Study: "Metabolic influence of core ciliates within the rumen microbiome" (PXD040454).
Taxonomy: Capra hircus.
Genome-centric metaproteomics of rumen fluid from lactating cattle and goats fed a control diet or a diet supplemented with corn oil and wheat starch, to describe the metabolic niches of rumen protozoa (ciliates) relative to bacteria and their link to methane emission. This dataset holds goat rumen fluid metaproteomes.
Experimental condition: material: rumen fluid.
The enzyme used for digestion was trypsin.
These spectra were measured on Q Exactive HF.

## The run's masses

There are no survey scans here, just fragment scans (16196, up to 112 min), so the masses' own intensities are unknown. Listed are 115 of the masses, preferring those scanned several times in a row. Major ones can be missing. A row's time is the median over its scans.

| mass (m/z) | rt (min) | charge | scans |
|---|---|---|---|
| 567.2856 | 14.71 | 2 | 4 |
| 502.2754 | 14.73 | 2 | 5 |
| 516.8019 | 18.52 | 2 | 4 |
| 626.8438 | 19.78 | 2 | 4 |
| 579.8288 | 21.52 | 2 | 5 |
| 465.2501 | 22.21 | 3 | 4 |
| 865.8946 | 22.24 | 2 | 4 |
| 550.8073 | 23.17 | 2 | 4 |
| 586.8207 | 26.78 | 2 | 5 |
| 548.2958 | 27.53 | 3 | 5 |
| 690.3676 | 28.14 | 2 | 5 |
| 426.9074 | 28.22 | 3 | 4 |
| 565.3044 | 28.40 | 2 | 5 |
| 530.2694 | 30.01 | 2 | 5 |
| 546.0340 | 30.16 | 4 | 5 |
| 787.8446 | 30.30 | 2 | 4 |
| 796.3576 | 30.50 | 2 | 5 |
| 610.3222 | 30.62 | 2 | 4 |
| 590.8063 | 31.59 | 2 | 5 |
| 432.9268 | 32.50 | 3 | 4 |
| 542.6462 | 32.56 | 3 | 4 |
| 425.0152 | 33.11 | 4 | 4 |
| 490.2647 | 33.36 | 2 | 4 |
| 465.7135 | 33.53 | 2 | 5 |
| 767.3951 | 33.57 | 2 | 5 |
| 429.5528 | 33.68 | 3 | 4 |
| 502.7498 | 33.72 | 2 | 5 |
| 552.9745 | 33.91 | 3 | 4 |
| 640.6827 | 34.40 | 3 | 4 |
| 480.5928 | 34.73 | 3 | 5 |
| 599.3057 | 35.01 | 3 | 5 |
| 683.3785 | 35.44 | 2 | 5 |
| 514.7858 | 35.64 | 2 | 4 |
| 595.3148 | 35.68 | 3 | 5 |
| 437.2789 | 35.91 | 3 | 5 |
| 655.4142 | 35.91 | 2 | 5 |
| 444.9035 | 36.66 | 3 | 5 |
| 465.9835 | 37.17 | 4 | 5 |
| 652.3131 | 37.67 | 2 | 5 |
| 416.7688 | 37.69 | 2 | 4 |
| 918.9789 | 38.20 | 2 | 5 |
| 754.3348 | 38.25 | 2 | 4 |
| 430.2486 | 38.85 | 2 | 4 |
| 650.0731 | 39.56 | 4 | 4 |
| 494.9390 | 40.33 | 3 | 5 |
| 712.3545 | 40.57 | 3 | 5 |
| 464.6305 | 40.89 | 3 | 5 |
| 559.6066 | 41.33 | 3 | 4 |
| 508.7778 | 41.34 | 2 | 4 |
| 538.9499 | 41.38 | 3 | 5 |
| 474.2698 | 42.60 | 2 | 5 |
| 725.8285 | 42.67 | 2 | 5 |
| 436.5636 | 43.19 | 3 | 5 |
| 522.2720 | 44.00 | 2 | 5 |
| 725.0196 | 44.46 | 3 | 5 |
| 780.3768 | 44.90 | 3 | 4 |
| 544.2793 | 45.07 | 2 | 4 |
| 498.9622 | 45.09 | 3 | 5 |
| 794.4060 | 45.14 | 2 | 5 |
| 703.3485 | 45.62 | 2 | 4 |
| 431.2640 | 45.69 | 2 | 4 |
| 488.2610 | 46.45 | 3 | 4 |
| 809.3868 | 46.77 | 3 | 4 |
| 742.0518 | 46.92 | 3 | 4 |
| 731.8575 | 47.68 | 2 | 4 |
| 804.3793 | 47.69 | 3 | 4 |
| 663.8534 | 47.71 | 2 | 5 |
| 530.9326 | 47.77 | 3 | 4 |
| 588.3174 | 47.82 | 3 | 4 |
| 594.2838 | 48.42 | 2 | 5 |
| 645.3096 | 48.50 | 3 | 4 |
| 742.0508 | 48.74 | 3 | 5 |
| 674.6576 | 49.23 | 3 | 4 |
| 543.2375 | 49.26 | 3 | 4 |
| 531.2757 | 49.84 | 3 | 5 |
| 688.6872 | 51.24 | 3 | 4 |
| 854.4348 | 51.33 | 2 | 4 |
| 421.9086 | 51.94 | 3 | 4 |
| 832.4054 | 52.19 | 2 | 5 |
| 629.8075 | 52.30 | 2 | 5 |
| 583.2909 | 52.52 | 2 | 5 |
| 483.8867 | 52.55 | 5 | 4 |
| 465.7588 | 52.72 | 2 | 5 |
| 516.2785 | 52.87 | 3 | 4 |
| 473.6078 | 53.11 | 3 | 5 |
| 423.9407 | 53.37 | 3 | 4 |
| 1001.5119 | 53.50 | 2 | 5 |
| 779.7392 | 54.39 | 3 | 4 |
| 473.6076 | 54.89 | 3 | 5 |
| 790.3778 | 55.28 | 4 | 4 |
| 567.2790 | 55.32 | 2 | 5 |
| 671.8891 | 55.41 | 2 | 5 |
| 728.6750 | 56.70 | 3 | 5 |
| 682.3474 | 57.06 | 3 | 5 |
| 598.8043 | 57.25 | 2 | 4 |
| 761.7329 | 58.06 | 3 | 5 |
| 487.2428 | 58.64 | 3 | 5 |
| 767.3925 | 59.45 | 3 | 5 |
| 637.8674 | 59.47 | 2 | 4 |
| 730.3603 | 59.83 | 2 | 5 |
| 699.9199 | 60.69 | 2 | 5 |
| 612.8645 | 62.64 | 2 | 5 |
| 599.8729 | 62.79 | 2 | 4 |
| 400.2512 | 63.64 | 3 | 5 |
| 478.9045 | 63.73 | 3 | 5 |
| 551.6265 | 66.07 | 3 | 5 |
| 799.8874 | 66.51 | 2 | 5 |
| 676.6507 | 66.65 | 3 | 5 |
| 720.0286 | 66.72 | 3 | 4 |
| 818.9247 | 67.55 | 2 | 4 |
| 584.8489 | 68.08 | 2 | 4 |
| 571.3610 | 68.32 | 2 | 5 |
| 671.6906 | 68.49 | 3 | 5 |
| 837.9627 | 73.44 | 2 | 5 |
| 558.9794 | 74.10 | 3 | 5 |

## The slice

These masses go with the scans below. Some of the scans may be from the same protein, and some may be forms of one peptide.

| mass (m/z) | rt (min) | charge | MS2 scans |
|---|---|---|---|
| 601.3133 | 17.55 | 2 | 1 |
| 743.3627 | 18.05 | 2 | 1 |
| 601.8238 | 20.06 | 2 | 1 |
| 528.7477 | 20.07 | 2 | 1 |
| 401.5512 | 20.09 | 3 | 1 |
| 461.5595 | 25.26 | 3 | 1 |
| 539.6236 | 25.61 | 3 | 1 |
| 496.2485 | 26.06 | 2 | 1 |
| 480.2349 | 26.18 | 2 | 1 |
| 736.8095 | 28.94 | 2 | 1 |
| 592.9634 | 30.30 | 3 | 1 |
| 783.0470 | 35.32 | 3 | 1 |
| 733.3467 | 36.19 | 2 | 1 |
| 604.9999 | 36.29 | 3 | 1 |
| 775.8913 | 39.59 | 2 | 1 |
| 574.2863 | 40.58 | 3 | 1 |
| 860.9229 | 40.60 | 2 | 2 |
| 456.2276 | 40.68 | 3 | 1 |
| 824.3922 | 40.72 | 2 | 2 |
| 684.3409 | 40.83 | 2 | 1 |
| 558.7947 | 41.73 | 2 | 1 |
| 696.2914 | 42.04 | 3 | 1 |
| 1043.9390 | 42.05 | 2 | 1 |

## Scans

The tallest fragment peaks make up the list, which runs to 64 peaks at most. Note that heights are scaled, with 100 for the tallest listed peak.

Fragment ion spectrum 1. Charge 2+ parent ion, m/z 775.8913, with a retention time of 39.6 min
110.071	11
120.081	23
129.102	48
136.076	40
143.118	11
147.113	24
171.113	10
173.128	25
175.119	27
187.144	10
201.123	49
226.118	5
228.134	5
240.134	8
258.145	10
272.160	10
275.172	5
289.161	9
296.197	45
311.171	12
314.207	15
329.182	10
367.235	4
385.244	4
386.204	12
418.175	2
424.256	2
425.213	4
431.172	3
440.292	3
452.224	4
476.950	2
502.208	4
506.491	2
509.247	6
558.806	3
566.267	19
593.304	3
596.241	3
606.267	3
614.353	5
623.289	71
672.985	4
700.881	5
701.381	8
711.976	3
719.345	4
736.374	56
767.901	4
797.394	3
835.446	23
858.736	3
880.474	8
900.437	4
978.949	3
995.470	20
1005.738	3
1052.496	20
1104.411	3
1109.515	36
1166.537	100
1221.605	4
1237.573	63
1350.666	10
Identified fragments:
y1 +R	175.119
y3 +GG	289.161
y4 +Y	452.224
y5 +G	509.247
y6 +G	566.267
y7 +G	623.289
y8 +I	736.374
y9 +V	835.446
y10 +C(cam)	995.470
y11 +G	1052.496
y12 +G	1109.515
y13 +G	1166.537
y14 +A	1237.573
y15 +I	1350.666
y16++ +S	719.345
b2 +IS	201.123
b3 +I	314.207
b4 +A	385.244
y7-NH3	606.267
b3-H2O	296.197
b4-H2O	367.235
b5-H2O	424.256
b9-H2O	797.394
a2	173.128
IG-CO internal	143.118
IG internal	171.113
IGG internal	228.134
SIA internal	272.160
SIAG internal	329.182
immonium Y	136.076
Putative peptide: ISIAGGGC(cam)VIGGGYGGR (prob. 99%)
Protein: a variant or close relative of IF rod domain-containing protein (LOC108635997, A0A452G2U2)

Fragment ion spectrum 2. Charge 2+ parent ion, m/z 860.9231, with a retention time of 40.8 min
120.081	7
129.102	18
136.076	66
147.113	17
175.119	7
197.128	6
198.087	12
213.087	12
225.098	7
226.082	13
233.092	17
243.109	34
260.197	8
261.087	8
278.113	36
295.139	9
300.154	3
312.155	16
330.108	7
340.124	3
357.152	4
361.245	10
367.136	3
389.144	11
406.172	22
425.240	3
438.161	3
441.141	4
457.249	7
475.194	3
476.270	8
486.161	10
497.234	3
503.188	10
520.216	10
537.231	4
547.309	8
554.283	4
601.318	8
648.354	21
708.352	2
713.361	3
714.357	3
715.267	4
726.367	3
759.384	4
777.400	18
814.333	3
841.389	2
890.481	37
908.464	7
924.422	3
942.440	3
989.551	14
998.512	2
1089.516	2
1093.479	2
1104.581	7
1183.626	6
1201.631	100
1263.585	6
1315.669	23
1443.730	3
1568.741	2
Identified fragments:
y1 +K	147.113
y2 +L	260.197
y3 +T	361.245
y4 +D	476.270
y5 +A	547.309
y6 +T	648.354
y7 +E	777.400
y8 +L	890.481
y9 +V	989.551
y10 +D	1104.581
y11 +P	1201.631
y11++	601.318
y12 +N	1315.669
y13 +Q	1443.730
b2 +YN	278.113
b3 +Q	406.172
b4 +N	520.216
y1-H2O	129.102
y7-H2O	759.384
y11-H2O	1183.626
y13-H2O++	713.361
b2-NH3	261.087
b3-NH3	389.144
b4-NH3	503.188
b6-NH3	715.267
b7-NH3	814.333
PD internal	213.087
NQ internal	243.109
PDV internal	312.155
NQN internal	357.152
PDVL internal	425.240
PDVLE internal	554.283
immonium Y	136.076
Putative peptide: YNQNPDVLETADTLK (prob. 99%)
Protein: Major allergen I polypeptide chain 1-like (LOC108637981, A0A452DZV6)

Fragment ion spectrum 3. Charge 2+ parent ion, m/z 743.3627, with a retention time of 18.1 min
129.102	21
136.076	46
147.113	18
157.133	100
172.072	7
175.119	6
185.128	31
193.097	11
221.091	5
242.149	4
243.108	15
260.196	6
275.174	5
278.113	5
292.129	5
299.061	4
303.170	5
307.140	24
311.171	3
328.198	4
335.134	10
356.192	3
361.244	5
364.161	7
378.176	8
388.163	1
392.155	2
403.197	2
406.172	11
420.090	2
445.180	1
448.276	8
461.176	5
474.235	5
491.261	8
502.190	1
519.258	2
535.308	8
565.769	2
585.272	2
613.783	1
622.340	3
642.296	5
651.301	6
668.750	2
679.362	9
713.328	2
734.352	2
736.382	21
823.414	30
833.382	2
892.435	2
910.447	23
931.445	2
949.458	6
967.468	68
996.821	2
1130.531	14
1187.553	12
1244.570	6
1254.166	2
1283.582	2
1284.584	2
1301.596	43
Identified fragments:
y1 +K	147.113
y2 +I	260.196
y3 +T	361.244
y4 +S	448.276
y5 +S	535.308
y6 +S	622.340
y7 +G	679.362
y8 +G	736.382
y9 +S	823.414
y10 +S	910.447
y11 +G	967.468
y12 +Y	1130.531
y12++	565.769
y13 +G	1187.553
y14 +G	1244.570
y15 +G	1301.596
y15++	651.301
b2 +AI	185.128
b3 +G	242.149
b5 +GG	356.192
b6 +Y	519.258
y1-H2O	129.102
y10-H2O	892.435
y11-H2O	949.458
y13-H2O++	585.272
y14-H2O++	613.783
y15-H2O	1283.582
y15-H2O++	642.296
a2	157.133
a5	328.198
a6	491.261
precursor-H2O++	734.352
GGG internal	172.072
GY-CO internal	193.097
GY internal	221.091
GGY internal	278.113
GGGY internal	335.134
immonium Y	136.076
y15-H2O M+1	1284.584
Putative peptide: AIGGGYGSSGGSSSTIK (prob. 99%)
Protein: IF rod domain-containing protein (LOC108635997, A0A452G2U2)

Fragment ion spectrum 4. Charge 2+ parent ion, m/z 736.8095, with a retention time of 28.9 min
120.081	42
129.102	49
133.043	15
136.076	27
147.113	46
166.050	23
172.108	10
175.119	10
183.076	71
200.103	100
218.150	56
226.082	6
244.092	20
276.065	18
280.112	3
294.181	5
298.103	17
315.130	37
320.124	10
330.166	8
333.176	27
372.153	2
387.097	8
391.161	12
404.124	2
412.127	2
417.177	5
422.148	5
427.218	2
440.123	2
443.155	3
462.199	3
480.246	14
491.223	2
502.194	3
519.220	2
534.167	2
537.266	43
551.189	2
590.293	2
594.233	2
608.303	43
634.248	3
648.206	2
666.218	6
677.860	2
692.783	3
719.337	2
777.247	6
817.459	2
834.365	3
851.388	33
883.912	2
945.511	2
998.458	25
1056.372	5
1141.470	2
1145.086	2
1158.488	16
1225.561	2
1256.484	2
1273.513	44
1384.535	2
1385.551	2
Identified fragments:
y1 +K	147.113
y2 +A	218.150
y3 +D	333.176
y4 +F	480.246
y5 +G	537.266
y6 +A	608.303
y8 +NE	851.388
y9 +F	998.458
y10 +C(cam)	1158.488
y11 +D	1273.513
b2 +AQ	200.103
b3 +D	315.130
y1-H2O	129.102
y6-H2O	590.293
y7-H2O	719.337
y8-NH3	834.365
y9-NH3++	491.223
y10-NH3	1141.470
y11-NH3	1256.484
y12-NH3	1384.535
y12-NH3++	692.783
b2-NH3	183.076
b3-NH3	298.103
a2	172.108
QD internal	244.092
DC(cam) internal	276.065
GFD internal	320.124
NEAG internal	372.153
FNE internal	391.161
QDC(cam) internal	404.124
C(cam)FN internal	422.148
FNEA internal	462.199
QDC(cam)F internal	551.189
immonium F	120.081
immonium C(cam)	133.043
Putative peptide: AQDC(cam)FNEAGFDAK (prob. 99%)
Protein: Androgen-binding protein homolog (A0A8C2RG27)

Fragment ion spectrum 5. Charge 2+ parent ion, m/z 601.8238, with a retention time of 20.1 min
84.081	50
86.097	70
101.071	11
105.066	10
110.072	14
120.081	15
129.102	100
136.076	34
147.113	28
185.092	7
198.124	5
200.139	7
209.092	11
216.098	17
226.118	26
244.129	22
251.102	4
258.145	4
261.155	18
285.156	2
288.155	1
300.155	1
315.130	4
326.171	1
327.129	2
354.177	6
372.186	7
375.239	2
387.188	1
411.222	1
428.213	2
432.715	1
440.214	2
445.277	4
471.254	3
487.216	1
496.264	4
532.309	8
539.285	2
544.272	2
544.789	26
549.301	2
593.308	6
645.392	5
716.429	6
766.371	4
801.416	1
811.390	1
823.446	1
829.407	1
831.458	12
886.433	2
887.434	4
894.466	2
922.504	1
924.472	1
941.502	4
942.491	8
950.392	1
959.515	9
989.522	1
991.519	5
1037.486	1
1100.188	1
Identified fragments:
y1 +K	147.113
y2 +N	261.155
y4 +AL	445.277
y5 +S	532.309
y6 +L	645.392
y7 +A	716.429
y8 +D	831.458
y9 +Q	959.515
b2 +DK	244.129
b3 +Q	372.186
b4 +D	487.216
b8	829.407
b9 +L	942.491
y1-H2O	129.102
y5-NH3++	258.145
y9-H2O	941.502
y9-H2O++	471.254
b2-H2O	226.118
b3-H2O	354.177
b8-H2O	811.390
b9-H2O	924.472
precursor-NH3++	593.308
DAL internal	300.155
QDA internal	315.130
DALS internal	387.188
QDAL internal	428.213
immonium K-NH3	84.081
immonium L/I	86.097
immonium Q	101.071
Putative peptide: DKQDALSALNK (prob. 99%)
Protein: Major allergen I polypeptide chain 1-like (LOC108637981, A0A452DZV6)

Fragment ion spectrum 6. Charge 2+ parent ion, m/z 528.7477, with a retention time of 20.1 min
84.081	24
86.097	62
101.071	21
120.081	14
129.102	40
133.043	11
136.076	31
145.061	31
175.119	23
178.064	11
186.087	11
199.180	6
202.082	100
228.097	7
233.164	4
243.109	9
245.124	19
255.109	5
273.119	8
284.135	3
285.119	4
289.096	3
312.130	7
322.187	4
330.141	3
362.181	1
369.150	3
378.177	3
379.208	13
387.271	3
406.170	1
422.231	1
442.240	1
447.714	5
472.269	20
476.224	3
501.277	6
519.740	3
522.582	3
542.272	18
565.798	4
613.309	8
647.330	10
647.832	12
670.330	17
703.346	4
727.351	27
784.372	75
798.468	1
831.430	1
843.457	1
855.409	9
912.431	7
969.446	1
Identified fragments:
y1 +R	175.119
y2 +F	322.187
y3 +G	379.208
y4 +Y	542.272
y5 +A	613.309
y6 +G	670.330
y7 +G	727.351
y8 +G	784.372
y9 +A	855.409
y10 +G	912.431
y11 +G	969.446
b2 +SG	145.061
b3 +G	202.082
b4 +A	273.119
b5 +G	330.141
y3-NH3	362.181
b4-H2O	255.109
b5-H2O	312.130
b6-H2O	369.150
a4	245.124
precursor-H2O++	519.740
GGA internal	186.087
GGAG internal	243.109
immonium F	120.081
immonium Y	136.076
Putative peptide: SGGAGGGAYGFR (prob. 99%)
Protein: Keratin 3 (KRT3, A0A452FN18) (or a close relative)

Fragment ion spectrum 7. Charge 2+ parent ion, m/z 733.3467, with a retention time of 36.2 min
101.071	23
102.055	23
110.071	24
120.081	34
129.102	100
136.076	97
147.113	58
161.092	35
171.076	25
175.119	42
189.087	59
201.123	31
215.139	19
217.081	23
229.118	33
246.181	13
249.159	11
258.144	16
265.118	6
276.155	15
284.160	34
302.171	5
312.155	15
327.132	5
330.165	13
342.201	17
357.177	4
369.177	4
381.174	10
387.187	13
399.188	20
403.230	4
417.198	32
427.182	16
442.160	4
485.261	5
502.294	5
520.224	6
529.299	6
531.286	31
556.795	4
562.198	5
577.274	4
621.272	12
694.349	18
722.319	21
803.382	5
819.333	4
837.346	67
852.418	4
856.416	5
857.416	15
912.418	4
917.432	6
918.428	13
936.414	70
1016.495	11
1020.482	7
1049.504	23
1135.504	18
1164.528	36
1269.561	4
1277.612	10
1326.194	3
Identified fragments:
y1 +K	147.113
y2 +E	276.155
y4 +DE	520.224
y5 +T	621.272
y6 +T	722.319
y7 +D	837.346
y8 +V	936.414
y9 +L	1049.504
y10 +D	1164.528
y11 +L	1277.612
b2 +ST	189.087
b3 +L	302.171
b4 +D	417.198
y1-H2O	129.102
y2-H2O	258.144
y3-H2O	387.187
y7-H2O	819.333
b2-H2O	171.076
b3-H2O	284.160
b4-H2O	399.188
a2	161.092
LD-CO internal	201.123
TL internal	215.139
DT internal	217.081
LD internal	229.118
TLD-H2O internal	312.155
TLD internal	330.165
LDL internal	342.201
immonium E	102.055
Putative peptide: STLDLVDTTDEEK (prob. 99%)
Protein: Androgen-binding protein homolog (A0A8C2RG27)

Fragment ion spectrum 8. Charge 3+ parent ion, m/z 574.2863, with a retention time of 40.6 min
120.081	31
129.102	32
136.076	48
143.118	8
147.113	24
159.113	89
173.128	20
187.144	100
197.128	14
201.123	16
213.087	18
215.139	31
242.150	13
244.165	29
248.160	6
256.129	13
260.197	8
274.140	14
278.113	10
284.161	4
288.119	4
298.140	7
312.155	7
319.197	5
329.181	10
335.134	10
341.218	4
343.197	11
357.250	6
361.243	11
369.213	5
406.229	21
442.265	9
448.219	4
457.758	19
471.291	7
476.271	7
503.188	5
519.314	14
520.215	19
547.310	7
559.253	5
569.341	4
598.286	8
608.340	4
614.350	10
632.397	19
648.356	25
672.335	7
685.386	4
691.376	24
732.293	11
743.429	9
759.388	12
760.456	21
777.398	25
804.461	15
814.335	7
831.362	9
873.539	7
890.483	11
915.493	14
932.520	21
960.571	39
The same neutral mass as scan 2, at another charge and at about the same time. Shared peaks include scan 2's y1, y2, y3, y4, y5, y6, y7 and y8.
Identified fragments:
y1 +K	147.113
y2 +L	260.197
y3 +T	361.243
y4 +D	476.271
y5 +A	547.310
y6 +T	648.356
y7 +E	777.398
y8 +L	890.483
b2 +YN	278.113
b4 +QN	520.215
b6 +PD	732.293
b7 +V	831.362
y1-H2O	129.102
y7-H2O	759.388
b4-NH3	503.188
b7-NH3	814.335
TAD internal	288.119
PDV internal	312.155
immonium Y	136.076
Putative peptide: YNQNPDVLETADTLK (prob. 99%)
Protein: Major allergen I polypeptide chain 1-like (LOC108637981, A0A452DZV6)
Another precursor seems to contribute: SVSLQLISATK, 2+, precursor 573.84. Ions: y2 248.160, b3 274.140, y3 319.197, y4 406.229, y5 519.314, y6 632.397, y7 760.456, y8 873.539, y9 960.571

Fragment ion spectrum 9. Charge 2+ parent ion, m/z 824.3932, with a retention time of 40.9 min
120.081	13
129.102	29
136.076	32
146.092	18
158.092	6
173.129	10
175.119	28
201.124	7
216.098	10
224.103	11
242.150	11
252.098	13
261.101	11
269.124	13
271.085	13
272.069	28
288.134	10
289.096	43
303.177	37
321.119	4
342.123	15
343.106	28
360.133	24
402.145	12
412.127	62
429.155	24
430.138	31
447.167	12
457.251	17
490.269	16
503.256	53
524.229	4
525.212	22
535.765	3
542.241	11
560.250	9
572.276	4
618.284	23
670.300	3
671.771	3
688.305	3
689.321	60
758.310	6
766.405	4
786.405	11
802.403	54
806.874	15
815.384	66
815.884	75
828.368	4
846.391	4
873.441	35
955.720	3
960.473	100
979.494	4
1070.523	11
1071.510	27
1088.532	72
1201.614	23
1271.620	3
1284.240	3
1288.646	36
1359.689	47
Identified fragments:
y1 +R	175.119
y2 +Q	303.177
y4 +AE	503.256
y5 +D	618.284
y6 +A	689.321
y7 +I	802.403
y8 +A	873.441
y9 +S	960.473
y10 +Q	1088.532
y11 +L	1201.614
y12 +S	1288.646
y13 +A	1359.689
b2 +QC(cam)	289.096
b3 +A	360.133
b4 +S	447.167
b5 +L	560.250
b6 +Q	688.305
y1-NH3	158.092
y10-H2O	1070.523
y10-NH3	1071.510
y10-H2O++	535.765
y12-NH3	1271.620
b2-H2O	271.085
b2-NH3	272.069
b3-H2O	342.123
b3-NH3	343.106
b4-H2O	429.155
b4-NH3	430.138
b5-H2O	542.241
b6-H2O	670.300
b7-NH3	758.310
b8-H2O	828.368
a2	261.101
precursor-H2O++	815.384
precursor-NH3++	815.884
SL-CO internal	173.129
SL internal	201.124
QS internal	216.098
LQ internal	242.150
Putative peptide: QC(cam)ASLQSAIADAEQR (prob. 99%)
Protein: IF rod domain-containing protein (LOC108635997, A0A452G2U2)

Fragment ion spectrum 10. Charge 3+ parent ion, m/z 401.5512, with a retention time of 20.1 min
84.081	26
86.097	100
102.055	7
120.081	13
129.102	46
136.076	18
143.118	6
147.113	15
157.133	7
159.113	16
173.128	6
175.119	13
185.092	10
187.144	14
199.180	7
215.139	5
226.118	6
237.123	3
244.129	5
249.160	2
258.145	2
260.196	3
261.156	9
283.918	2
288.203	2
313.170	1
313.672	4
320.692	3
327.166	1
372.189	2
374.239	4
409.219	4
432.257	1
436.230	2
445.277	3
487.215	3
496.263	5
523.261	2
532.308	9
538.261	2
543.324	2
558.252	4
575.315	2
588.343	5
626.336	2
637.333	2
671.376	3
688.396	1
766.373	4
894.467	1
Same neutral mass as scan 5, at another charge and at about the same time. The peaks in common include scan 5's b2, b3, b4, y1, y2, y4 and y5.
Identified fragments:
y1 +K	147.113
y2 +N	261.156
y3 +L	374.239
y4 +A	445.277
y5 +S	532.308
b2 +DK	244.129
b3 +Q	372.189
b4 +D	487.215
b5 +A	558.252
y1-H2O	129.102
y5-NH3++	258.145
b2-H2O	226.118
b6-H2O++	327.166
immonium K-NH3	84.081
immonium L/I	86.097
Putative peptide: DKQDALSALNK (prob. 99%)
Protein: Major allergen I polypeptide chain 1-like (LOC108637981, A0A452DZV6)

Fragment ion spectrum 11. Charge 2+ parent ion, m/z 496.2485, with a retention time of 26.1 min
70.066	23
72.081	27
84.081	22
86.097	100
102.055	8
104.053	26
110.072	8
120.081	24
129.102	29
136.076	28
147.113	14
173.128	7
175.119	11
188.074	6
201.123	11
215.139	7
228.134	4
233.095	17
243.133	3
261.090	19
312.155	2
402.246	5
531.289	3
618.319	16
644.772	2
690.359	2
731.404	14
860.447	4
Identified fragments:
y1 +R	175.119
y3 +LN	402.246
y4 +E	531.289
y5 +S	618.319
y6 +I	731.404
y7 +E	860.447
b2 +ME	261.090
a2	233.095
IS-CO internal	173.128
IS internal	201.123
EI-CO internal	215.139
LN internal	228.134
EI internal	243.133
immonium L/I	86.097
immonium E	102.055
immonium M	104.053
Putative peptide: MEISELNR (prob. 95%)
Protein: a variant or close relative of IF rod domain-containing protein (LOC108635997, A0A452G2U2)

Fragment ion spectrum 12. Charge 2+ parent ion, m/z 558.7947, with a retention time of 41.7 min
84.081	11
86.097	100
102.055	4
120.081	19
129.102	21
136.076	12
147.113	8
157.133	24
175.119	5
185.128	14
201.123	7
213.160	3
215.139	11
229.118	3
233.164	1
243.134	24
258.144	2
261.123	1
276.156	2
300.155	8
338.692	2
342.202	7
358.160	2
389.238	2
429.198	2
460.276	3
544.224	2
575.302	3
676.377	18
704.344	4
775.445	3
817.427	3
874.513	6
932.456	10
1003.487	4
Identified fragments:
y1 +K	147.113
y2 +Q(deam)	276.156
y3 +L	389.238
y4 +A	460.276
y5 +D	575.302
y6 +E	704.344
y7 +L	817.427
y8 +D	932.456
y9 +A	1003.487
b2 +LA	185.128
b3 +D	300.155
y1-H2O	129.102
y2-H2O	258.144
a2	157.133
DL-CO internal	201.123
LE-CO internal	215.139
DL internal	229.118
LE internal	243.134
DLE internal	358.160
ADLE internal	429.198
immonium K-NH3	84.081
immonium L/I	86.097
immonium E	102.055
Putative peptide: LADLEDALQ(deam)K (prob. 99%)
Protein: IF rod domain-containing protein (LOC108635997, A0A452G2U2)

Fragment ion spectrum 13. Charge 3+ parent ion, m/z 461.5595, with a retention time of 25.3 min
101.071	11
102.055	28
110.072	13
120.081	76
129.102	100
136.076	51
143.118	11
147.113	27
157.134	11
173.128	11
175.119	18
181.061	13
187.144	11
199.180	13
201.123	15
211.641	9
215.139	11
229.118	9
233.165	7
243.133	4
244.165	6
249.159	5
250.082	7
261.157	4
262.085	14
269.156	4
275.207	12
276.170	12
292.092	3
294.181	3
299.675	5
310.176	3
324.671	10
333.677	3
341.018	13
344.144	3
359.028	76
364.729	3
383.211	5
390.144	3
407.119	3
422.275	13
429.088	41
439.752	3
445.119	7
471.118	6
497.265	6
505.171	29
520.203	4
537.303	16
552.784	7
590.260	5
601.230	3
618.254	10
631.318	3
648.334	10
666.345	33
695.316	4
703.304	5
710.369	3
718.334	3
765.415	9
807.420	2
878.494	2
Identified fragments:
y1 +K	147.113
y2 +K	275.207
y3 +F	422.275
y3++	211.641
y4 +D	537.303
y4++	269.156
y5 +E	666.345
y5++	333.677
y6 +V	765.415
y6++	383.211
y7 +L	878.494
y7++	439.752
y8++ +D	497.265
b2 +NM(ox)	262.085
b3 +Q	390.144
b4 +D	505.171
b5 +L	618.254
y1-H2O	129.102
y5-H2O	648.334
y5-H2O++	324.671
y9-NH3++	552.784
b5-NH3	601.230
a5	590.260
VED internal	344.144
immonium Q	101.071
immonium E	102.055
immonium F	120.081
Putative peptide: NM(ox)QDLVEDFKK (prob. 99%)
Protein: Keratin 3 (KRT3, A0A452FN18) (or a close relative)

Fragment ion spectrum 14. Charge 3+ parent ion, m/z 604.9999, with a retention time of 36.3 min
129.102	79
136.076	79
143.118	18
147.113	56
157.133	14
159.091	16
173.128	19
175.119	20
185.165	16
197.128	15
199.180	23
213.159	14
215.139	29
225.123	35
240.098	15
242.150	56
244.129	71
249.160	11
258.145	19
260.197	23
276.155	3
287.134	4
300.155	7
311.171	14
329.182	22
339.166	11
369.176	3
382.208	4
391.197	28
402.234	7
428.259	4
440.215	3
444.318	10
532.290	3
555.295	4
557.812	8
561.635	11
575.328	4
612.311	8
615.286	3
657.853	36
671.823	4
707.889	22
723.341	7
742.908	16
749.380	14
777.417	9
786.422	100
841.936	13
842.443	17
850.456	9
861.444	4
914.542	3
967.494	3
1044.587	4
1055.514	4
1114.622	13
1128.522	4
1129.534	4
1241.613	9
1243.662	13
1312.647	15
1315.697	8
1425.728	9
Identified fragments:
y1 +K	147.113
y2 +L	260.197
y4 +LA	444.318
y8	914.542
y10 +AE	1114.622
y10++	557.812
y11 +E	1243.662
y12++ +A	657.853
y14++ +AV	742.908
y15++ +S	786.422
y16++ +Q	850.456
b2 +LQ	242.150
b3 +S	329.182
y1-H2O	129.102
y15-H2O++	777.417
y16-NH3++	841.936
b2-NH3	225.123
b3-H2O	311.171
b4-H2O	382.208
SAV internal	258.145
QSA internal	287.134
VAE internal	300.155
y16-NH3++ M+1	842.443
Putative peptide: LQSAVAEAEQRGELALK (prob. 99%)
Protein: Keratin 3 (KRT3, A0A452FN18) (or a close relative)

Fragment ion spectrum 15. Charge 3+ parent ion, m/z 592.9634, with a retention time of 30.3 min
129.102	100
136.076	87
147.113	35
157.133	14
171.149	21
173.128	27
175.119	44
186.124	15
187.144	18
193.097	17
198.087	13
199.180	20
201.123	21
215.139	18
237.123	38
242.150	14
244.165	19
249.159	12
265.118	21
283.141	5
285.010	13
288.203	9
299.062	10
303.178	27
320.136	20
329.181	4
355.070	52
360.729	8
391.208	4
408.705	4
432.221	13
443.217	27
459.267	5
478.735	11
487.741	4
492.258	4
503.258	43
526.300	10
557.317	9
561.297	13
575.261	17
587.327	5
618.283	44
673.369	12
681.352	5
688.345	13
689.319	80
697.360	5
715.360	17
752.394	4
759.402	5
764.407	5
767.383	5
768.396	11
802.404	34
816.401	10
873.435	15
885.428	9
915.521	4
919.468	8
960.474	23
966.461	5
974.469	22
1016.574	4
Identified fragments:
y1 +R	175.119
y2 +Q	303.178
y3 +E	432.221
y4 +A	503.258
y5 +D	618.283
y6 +A	689.319
y7 +I	802.404
y8 +A	873.435
y9 +S	960.474
b5	575.261
b6 +L	688.345
b7 +Q	816.401
b7++	408.705
b9 +SA	974.469
b9++	487.741
b8-H2O	885.428
b8-H2O++	443.217
b9-H2O++	478.735
SLQ internal	329.181
Putative peptide: KQC(cam)ASLQSAIADAEQR at M+1 (prob. 99%)
Protein: IF rod domain-containing protein (LOC108635997, A0A452G2U2)

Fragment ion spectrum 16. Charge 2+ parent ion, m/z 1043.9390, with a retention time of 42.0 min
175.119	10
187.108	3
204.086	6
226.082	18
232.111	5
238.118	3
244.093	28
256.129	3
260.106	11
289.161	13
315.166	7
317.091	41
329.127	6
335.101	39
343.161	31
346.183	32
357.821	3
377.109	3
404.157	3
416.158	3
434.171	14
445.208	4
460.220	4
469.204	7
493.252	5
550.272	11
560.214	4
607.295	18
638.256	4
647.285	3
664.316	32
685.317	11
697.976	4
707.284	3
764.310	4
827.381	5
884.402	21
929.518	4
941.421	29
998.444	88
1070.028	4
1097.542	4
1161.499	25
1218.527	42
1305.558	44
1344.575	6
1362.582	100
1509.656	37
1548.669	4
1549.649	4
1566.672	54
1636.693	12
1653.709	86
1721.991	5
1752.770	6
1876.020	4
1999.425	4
Identified fragments:
y1 +R	175.119
y3 +GG	289.161
y4 +G	346.183
y5 +F	493.252
y6 +G	550.272
y7 +G	607.295
y8 +G	664.316
y9 +Y	827.381
y10 +G	884.402
y11 +G	941.421
y12 +G	998.444
y13 +Y	1161.499
y14 +G	1218.527
y15 +S	1305.558
y16 +G	1362.582
y17 +F	1509.656
y18 +G	1566.672
y19 +S	1653.709
y20 +V	1752.770
b3 +SSC(cam)	335.101
b4 +V	434.171
y8-NH3	647.285
y16-H2O	1344.575
y18-H2O	1548.669
y18-NH3	1549.649
b3-H2O	317.091
b4-H2O	416.158
b6-H2O	560.214
b7-H2O	707.284
b8-H2O	764.310
VS internal	187.108
C(cam)V-CO internal	232.111
C(cam)V internal	260.106
C(cam)VSG internal	404.157
Putative peptide: SSC(cam)VSGFGSGYGGGYGGGFGGGR (prob. 99%)
Protein: Keratin 3 (KRT3, A0A452FN18) (or a close relative)

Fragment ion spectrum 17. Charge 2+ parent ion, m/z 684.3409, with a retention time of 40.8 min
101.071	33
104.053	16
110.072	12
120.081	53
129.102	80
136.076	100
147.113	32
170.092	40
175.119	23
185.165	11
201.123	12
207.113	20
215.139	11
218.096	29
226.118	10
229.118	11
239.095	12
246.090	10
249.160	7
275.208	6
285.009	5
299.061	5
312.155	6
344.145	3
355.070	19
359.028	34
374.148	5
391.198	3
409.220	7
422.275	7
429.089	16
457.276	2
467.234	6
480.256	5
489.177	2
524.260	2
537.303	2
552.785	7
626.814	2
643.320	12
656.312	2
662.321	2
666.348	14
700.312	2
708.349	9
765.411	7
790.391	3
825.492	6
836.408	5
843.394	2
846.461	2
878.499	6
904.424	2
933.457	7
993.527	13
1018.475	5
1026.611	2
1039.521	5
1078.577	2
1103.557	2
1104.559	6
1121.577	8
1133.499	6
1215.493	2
Identified fragments:
y1 +K	147.113
y2 +K	275.208
y3 +F	422.275
y4 +D	537.303
y5 +E	666.348
y6 +V	765.411
y7 +L	878.499
y8 +D	993.527
y9 +Q	1121.577
y10++ +M	626.814
b2 +NM	246.090
b3 +Q	374.148
b4 +D	489.177
y1-H2O	129.102
y9-NH3	1104.559
y9-NH3++	552.785
a2	218.096
VED internal	344.145
DFK internal	391.198
immonium Q	101.071
immonium M	104.053
immonium F	120.081
Putative peptide: NMQDLVEDFKK at M+1 (prob. 99%)
Protein: Keratin 3 (KRT3, A0A452FN18) (or a close relative)

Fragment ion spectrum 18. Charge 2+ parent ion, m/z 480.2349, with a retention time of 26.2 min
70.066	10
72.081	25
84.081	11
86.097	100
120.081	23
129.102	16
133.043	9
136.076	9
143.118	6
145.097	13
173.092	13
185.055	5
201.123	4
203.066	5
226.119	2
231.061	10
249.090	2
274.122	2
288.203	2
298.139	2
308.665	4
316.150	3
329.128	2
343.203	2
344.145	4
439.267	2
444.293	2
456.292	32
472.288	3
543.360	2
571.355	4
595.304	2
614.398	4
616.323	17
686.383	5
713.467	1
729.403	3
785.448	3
Identified fragments:
y2 +LR	288.203
y4 +PA	456.292
y5 +C(cam)	616.323
y5++	308.665
y6 +I	729.403
b2 +DD	231.061
b3 +I	344.145
y4-NH3	439.267
a2	203.066
a3	316.150
IC(cam) internal	274.122
C(cam)PA internal	329.128
immonium P	70.066
immonium L/I	86.097
immonium C(cam)	133.043
Putative peptide: DDIC(cam)PALR (prob. 95%)
Protein: Major allergen I polypeptide chain 1-like (LOC108637981, A0A452DZV6)

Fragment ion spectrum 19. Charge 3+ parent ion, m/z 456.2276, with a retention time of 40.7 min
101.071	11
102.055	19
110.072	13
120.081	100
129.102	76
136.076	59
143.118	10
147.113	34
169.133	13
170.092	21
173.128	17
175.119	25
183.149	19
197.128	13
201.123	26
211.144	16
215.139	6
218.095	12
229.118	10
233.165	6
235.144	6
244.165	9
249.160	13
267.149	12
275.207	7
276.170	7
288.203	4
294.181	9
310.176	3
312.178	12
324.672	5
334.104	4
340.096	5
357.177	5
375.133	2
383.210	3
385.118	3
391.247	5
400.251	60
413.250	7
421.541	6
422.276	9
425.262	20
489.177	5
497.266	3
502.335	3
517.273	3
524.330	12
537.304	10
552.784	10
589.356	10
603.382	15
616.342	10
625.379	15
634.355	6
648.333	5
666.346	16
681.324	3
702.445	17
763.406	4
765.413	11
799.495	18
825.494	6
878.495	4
Against scan 13, this peptide measures about 16.00 Da lighter. Recurring here: that scan's y2, y3, y4, y5, y6, y6++, y7 and y8++. Moved by the same mass: scan 13's b4 to 489.177.
Identified fragments:
y1 +K	147.113
y2 +K	275.207
y3 +F	422.276
y4 +D	537.304
y5 +E	666.346
y6 +V	765.413
y6++	383.210
y7 +L	878.495
y8++ +D	497.266
b4	489.177
y1-H2O	129.102
y5-H2O	648.333
y5-H2O++	324.672
y9-NH3++	552.784
a2	218.095
QDL internal	357.177
MQD internal	375.133
immonium Q	101.071
immonium E	102.055
immonium F	120.081
Putative peptide: NMQDLVEDFKK (prob. 99%)
Protein: Keratin 3 (KRT3, A0A452FN18) (or a close relative)

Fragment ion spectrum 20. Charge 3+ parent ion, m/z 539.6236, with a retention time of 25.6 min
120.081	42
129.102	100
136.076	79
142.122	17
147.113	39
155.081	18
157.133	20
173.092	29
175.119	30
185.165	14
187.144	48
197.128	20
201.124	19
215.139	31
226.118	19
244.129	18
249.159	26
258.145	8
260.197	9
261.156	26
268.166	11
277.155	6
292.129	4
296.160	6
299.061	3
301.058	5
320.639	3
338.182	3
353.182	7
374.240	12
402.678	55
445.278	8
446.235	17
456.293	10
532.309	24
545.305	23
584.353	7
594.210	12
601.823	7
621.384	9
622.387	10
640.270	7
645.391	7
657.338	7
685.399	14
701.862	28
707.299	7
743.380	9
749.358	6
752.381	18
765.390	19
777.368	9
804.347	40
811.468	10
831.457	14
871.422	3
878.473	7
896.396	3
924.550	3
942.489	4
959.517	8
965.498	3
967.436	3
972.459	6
Against scan 5, the neutral mass is about 414.22 Da heavier. The peaks in common include that scan's y1, y2, y4, y5, y6, y8 and y9.
Identified fragments:
y1 +K	147.113
y2 +N	261.156
y3 +L	374.240
y4 +A	445.278
y5 +S	532.309
y6 +L	645.391
y8 +DA	831.457
y9 +Q	959.517
y11++ +DK	601.823
y13++ +AE	701.862
y14++ +T	752.381
b2 +LT	215.139
b9	972.459
y1-H2O	129.102
y2-NH3	244.129
y5-NH3++	258.145
y9-NH3	942.489
y12-H2O++	657.338
y14-H2O++	743.380
b2-H2O	197.128
b3-H2O	268.166
a2	187.144
Putative peptide: LTAEDKQDALSALNK (prob. 99%)
Protein: a variant or close relative of Major allergen I polypeptide chain 1-like (LOC108637981, A0A452DZV6)

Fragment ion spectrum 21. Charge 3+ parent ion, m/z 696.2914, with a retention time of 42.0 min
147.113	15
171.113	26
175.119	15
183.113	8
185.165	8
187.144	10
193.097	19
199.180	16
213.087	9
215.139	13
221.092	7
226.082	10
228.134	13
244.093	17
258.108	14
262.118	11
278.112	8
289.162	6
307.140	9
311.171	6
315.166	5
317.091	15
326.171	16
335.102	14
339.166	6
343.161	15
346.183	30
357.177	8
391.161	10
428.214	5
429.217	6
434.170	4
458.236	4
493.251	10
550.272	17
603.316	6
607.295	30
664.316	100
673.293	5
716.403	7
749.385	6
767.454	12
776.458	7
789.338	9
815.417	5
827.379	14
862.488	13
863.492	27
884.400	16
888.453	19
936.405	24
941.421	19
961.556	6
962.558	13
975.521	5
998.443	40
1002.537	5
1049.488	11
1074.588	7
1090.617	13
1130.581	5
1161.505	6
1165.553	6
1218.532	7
The same neutral mass as scan 16, at another charge and at about the same time. The peaks in common include that scan's y7, y8, y9, y10, y11, y12, y13 and y14.
Identified fragments:
y1 +R	175.119
y3 +GG	289.162
y4 +G	346.183
y5 +F	493.251
y6 +G	550.272
y7 +G	607.295
y8 +G	664.316
y9 +Y	827.379
y10 +G	884.400
y11 +G	941.421
y12 +G	998.443
y13 +Y	1161.505
y14 +G	1218.532
b3 +SSC(cam)	335.102
b4 +V	434.170
b3-H2O	317.091
GY-CO internal	193.097
GY internal	221.092
GFG internal	262.118
GYG internal	278.112
Putative peptide: SSC(cam)VSGFGSGYGGGYGGGFGGGR (prob. 90%)
Protein: Keratin 3 (KRT3, A0A452FN18) (or a close relative)

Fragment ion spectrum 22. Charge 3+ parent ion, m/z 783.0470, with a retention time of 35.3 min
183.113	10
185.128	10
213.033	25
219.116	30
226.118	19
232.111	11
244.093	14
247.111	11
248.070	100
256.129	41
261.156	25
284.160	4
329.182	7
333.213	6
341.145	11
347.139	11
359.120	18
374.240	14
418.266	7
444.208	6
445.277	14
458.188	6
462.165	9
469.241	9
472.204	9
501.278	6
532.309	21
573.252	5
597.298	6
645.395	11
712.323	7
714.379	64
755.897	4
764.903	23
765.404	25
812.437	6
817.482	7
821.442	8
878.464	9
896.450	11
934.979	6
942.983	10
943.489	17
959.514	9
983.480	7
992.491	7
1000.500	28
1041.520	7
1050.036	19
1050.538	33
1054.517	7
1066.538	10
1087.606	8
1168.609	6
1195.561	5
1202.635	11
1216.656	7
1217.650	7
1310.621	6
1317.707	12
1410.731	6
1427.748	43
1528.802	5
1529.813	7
Identified fragments:
y2 +NK	261.156
y3 +L	374.240
y4 +A	445.277
y5 +S	532.309
y6 +L	645.395
y9 +QDA	959.514
y10 +K	1087.606
y11 +D	1202.635
y13 +PQ	1427.748
y13++	714.379
y14 +T	1528.802
y14++	764.903
y15++ +L	821.442
y16++ +N	878.464
y17++ +E	942.983
y18++ +D	1000.500
y19++ +V	1050.036
b2 +SC(cam)	248.070
b3 +V	347.139
b4 +D	462.165
y13-NH3	1410.731
y14-H2O++	755.897
y15-H2O++	812.437
y19-NH3++	1041.520
AL internal	185.128
PQ internal	226.118
EN internal	244.093
NLT internal	329.182
PQD internal	341.145
DEN internal	359.120
VDEN internal	458.188
PQDK internal	469.241
DENL internal	472.204
PQDKQ internal	597.298
PQDKQD internal	712.323
y14++ M+1	765.404
y17++ M+1	943.489
y19++ M+1	1050.538
y14 M+1	1529.813
Putative peptide: SC(cam)VDENLTPQDKQDALSALNK at M+1 (prob. 99%)
Protein: Major allergen I polypeptide chain 1-like (LOC108637981, A0A452DZV6)

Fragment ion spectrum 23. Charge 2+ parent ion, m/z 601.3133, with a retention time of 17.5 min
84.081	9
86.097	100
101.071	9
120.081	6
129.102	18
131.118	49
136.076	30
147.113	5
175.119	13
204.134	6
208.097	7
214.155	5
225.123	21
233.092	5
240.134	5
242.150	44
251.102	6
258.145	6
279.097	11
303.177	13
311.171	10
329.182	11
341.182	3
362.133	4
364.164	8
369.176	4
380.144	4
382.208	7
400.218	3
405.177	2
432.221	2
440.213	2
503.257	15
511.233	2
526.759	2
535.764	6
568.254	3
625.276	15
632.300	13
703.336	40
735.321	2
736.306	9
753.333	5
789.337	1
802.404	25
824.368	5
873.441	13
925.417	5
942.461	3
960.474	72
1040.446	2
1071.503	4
Relative to scan 14, this peptide measures about 611.37 Da lighter. Shared peaks include that scan's b2 and b3. Moved by the same mass: scan 14's y8 to 303.177 (y2 here), y10 to 503.257 (y4 here), y11 to 632.300 (y5 here).
Identified fragments:
y1 +R	175.119
y2 +Q	303.177
y3 +E	432.221
y4 +A	503.257
y5 +E	632.300
y6 +A	703.336
y7 +V	802.404
y8 +A	873.441
y9 +S	960.474
b2 +LQ	242.150
b3 +S	329.182
b4 +A	400.218
y9-H2O	942.461
y10-NH3	1071.503
y10-H2O++	535.764
b2-NH3	225.123
b3-H2O	311.171
b4-H2O	382.208
a2	214.155
SAV-H2O internal	240.134
SAV internal	258.145
immonium L/I	86.097
immonium Q	101.071
Putative peptide: LQSAVAEAEQR (prob. 99%)
Protein: Keratin 3 (KRT3, A0A452FN18) (or a close relative)
Another precursor seems to contribute: YDTAQGGFC(cam)GK, 2+, precursor 602.26. Ions: y1 147.113, y2 204.134, b2 279.097, y3 364.164, b3 380.144, y4 511.233, y5 568.254, y6 625.276, y7 753.333, y8 824.368, y9 925.417, y10 1040.446

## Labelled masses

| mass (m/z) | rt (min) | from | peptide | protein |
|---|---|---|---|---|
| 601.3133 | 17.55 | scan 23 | LQSAVAEAEQR | KRT3 (or a close relative) |
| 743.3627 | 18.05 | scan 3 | AIGGGYGSSGGSSSTIK | IF rod domain-containing protein (A0A452G2U2) |
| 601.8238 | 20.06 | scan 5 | DKQDALSALNK | Major allergen I polypeptide chain 1-like (A0A452DZV6) |
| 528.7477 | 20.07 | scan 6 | SGGAGGGAYGFR | KRT3 (or a close relative) |
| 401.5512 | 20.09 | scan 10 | DKQDALSALNK | Major allergen I polypeptide chain 1-like (A0A452DZV6) |
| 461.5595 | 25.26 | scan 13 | NM(ox)QDLVEDFKK | KRT3 (or a close relative) |
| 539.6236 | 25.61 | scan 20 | LTAEDKQDALSALNK | a variant or close relative of Major allergen I polypeptide chain 1-like (A0A452DZV6) |
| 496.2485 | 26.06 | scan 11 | MEISELNR | a variant or close relative of IF rod domain-containing protein (A0A452G2U2) |
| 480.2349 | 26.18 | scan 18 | DDIC(cam)PALR | Major allergen I polypeptide chain 1-like (A0A452DZV6) |
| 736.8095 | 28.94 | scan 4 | AQDC(cam)FNEAGFDAK | Androgen-binding protein homolog (A0A8C2RG27) |
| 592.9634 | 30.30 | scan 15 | KQC(cam)ASLQSAIADAEQR at M+1 | IF rod domain-containing protein (A0A452G2U2) |
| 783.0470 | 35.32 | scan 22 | SC(cam)VDENLTPQDKQDALSALNK at M+1 | Major allergen I polypeptide chain 1-like (A0A452DZV6) |
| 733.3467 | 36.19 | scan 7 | STLDLVDTTDEEK | Androgen-binding protein homolog (A0A8C2RG27) |
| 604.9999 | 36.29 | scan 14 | LQSAVAEAEQRGELALK | KRT3 (or a close relative) |
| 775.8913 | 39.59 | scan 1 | ISIAGGGC(cam)VIGGGYGGR | a variant or close relative of IF rod domain-containing protein (A0A452G2U2) |
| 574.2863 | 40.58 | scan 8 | YNQNPDVLETADTLK | Major allergen I polypeptide chain 1-like (A0A452DZV6) |
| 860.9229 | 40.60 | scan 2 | YNQNPDVLETADTLK | Major allergen I polypeptide chain 1-like (A0A452DZV6) |
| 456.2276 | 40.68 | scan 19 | NMQDLVEDFKK | KRT3 (or a close relative) |
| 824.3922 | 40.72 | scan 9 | QC(cam)ASLQSAIADAEQR | IF rod domain-containing protein (A0A452G2U2) |
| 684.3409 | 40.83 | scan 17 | NMQDLVEDFKK at M+1 | KRT3 (or a close relative) |
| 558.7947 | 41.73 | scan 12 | LADLEDALQ(deam)K | IF rod domain-containing protein (A0A452G2U2) |
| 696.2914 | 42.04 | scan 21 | SSC(cam)VSGFGSGYGGGYGGGFGGGR | KRT3 (or a close relative) |
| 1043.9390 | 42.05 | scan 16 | SSC(cam)VSGFGSGYGGGYGGGFGGGR | KRT3 (or a close relative) |

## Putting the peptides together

- Scans 1, 3, 9, 11, 12 and 15: 6 peptides of IF rod domain-containing protein (LOC108635997, A0A452G2U2) or of its close relatives.
- Scans 2, 5, 8, 10, 18, 20 and 22: 5 peptides of Major allergen I polypeptide chain 1-like (LOC108637981, A0A452DZV6) or of its close relatives.
- Scans 4 and 7: 2 peptides of Androgen-binding protein homolog (A0A8C2RG27). These scans cover residues 44-56 and 62-74 of its 123 residues.
- Scans 6, 13, 14, 16, 17, 19, 21 and 23: 5 peptides of Keratin 3 (KRT3, A0A452FN18). These scans cover residues 35-46, 84-106, 275-285 and 439-455 of its 629 residues.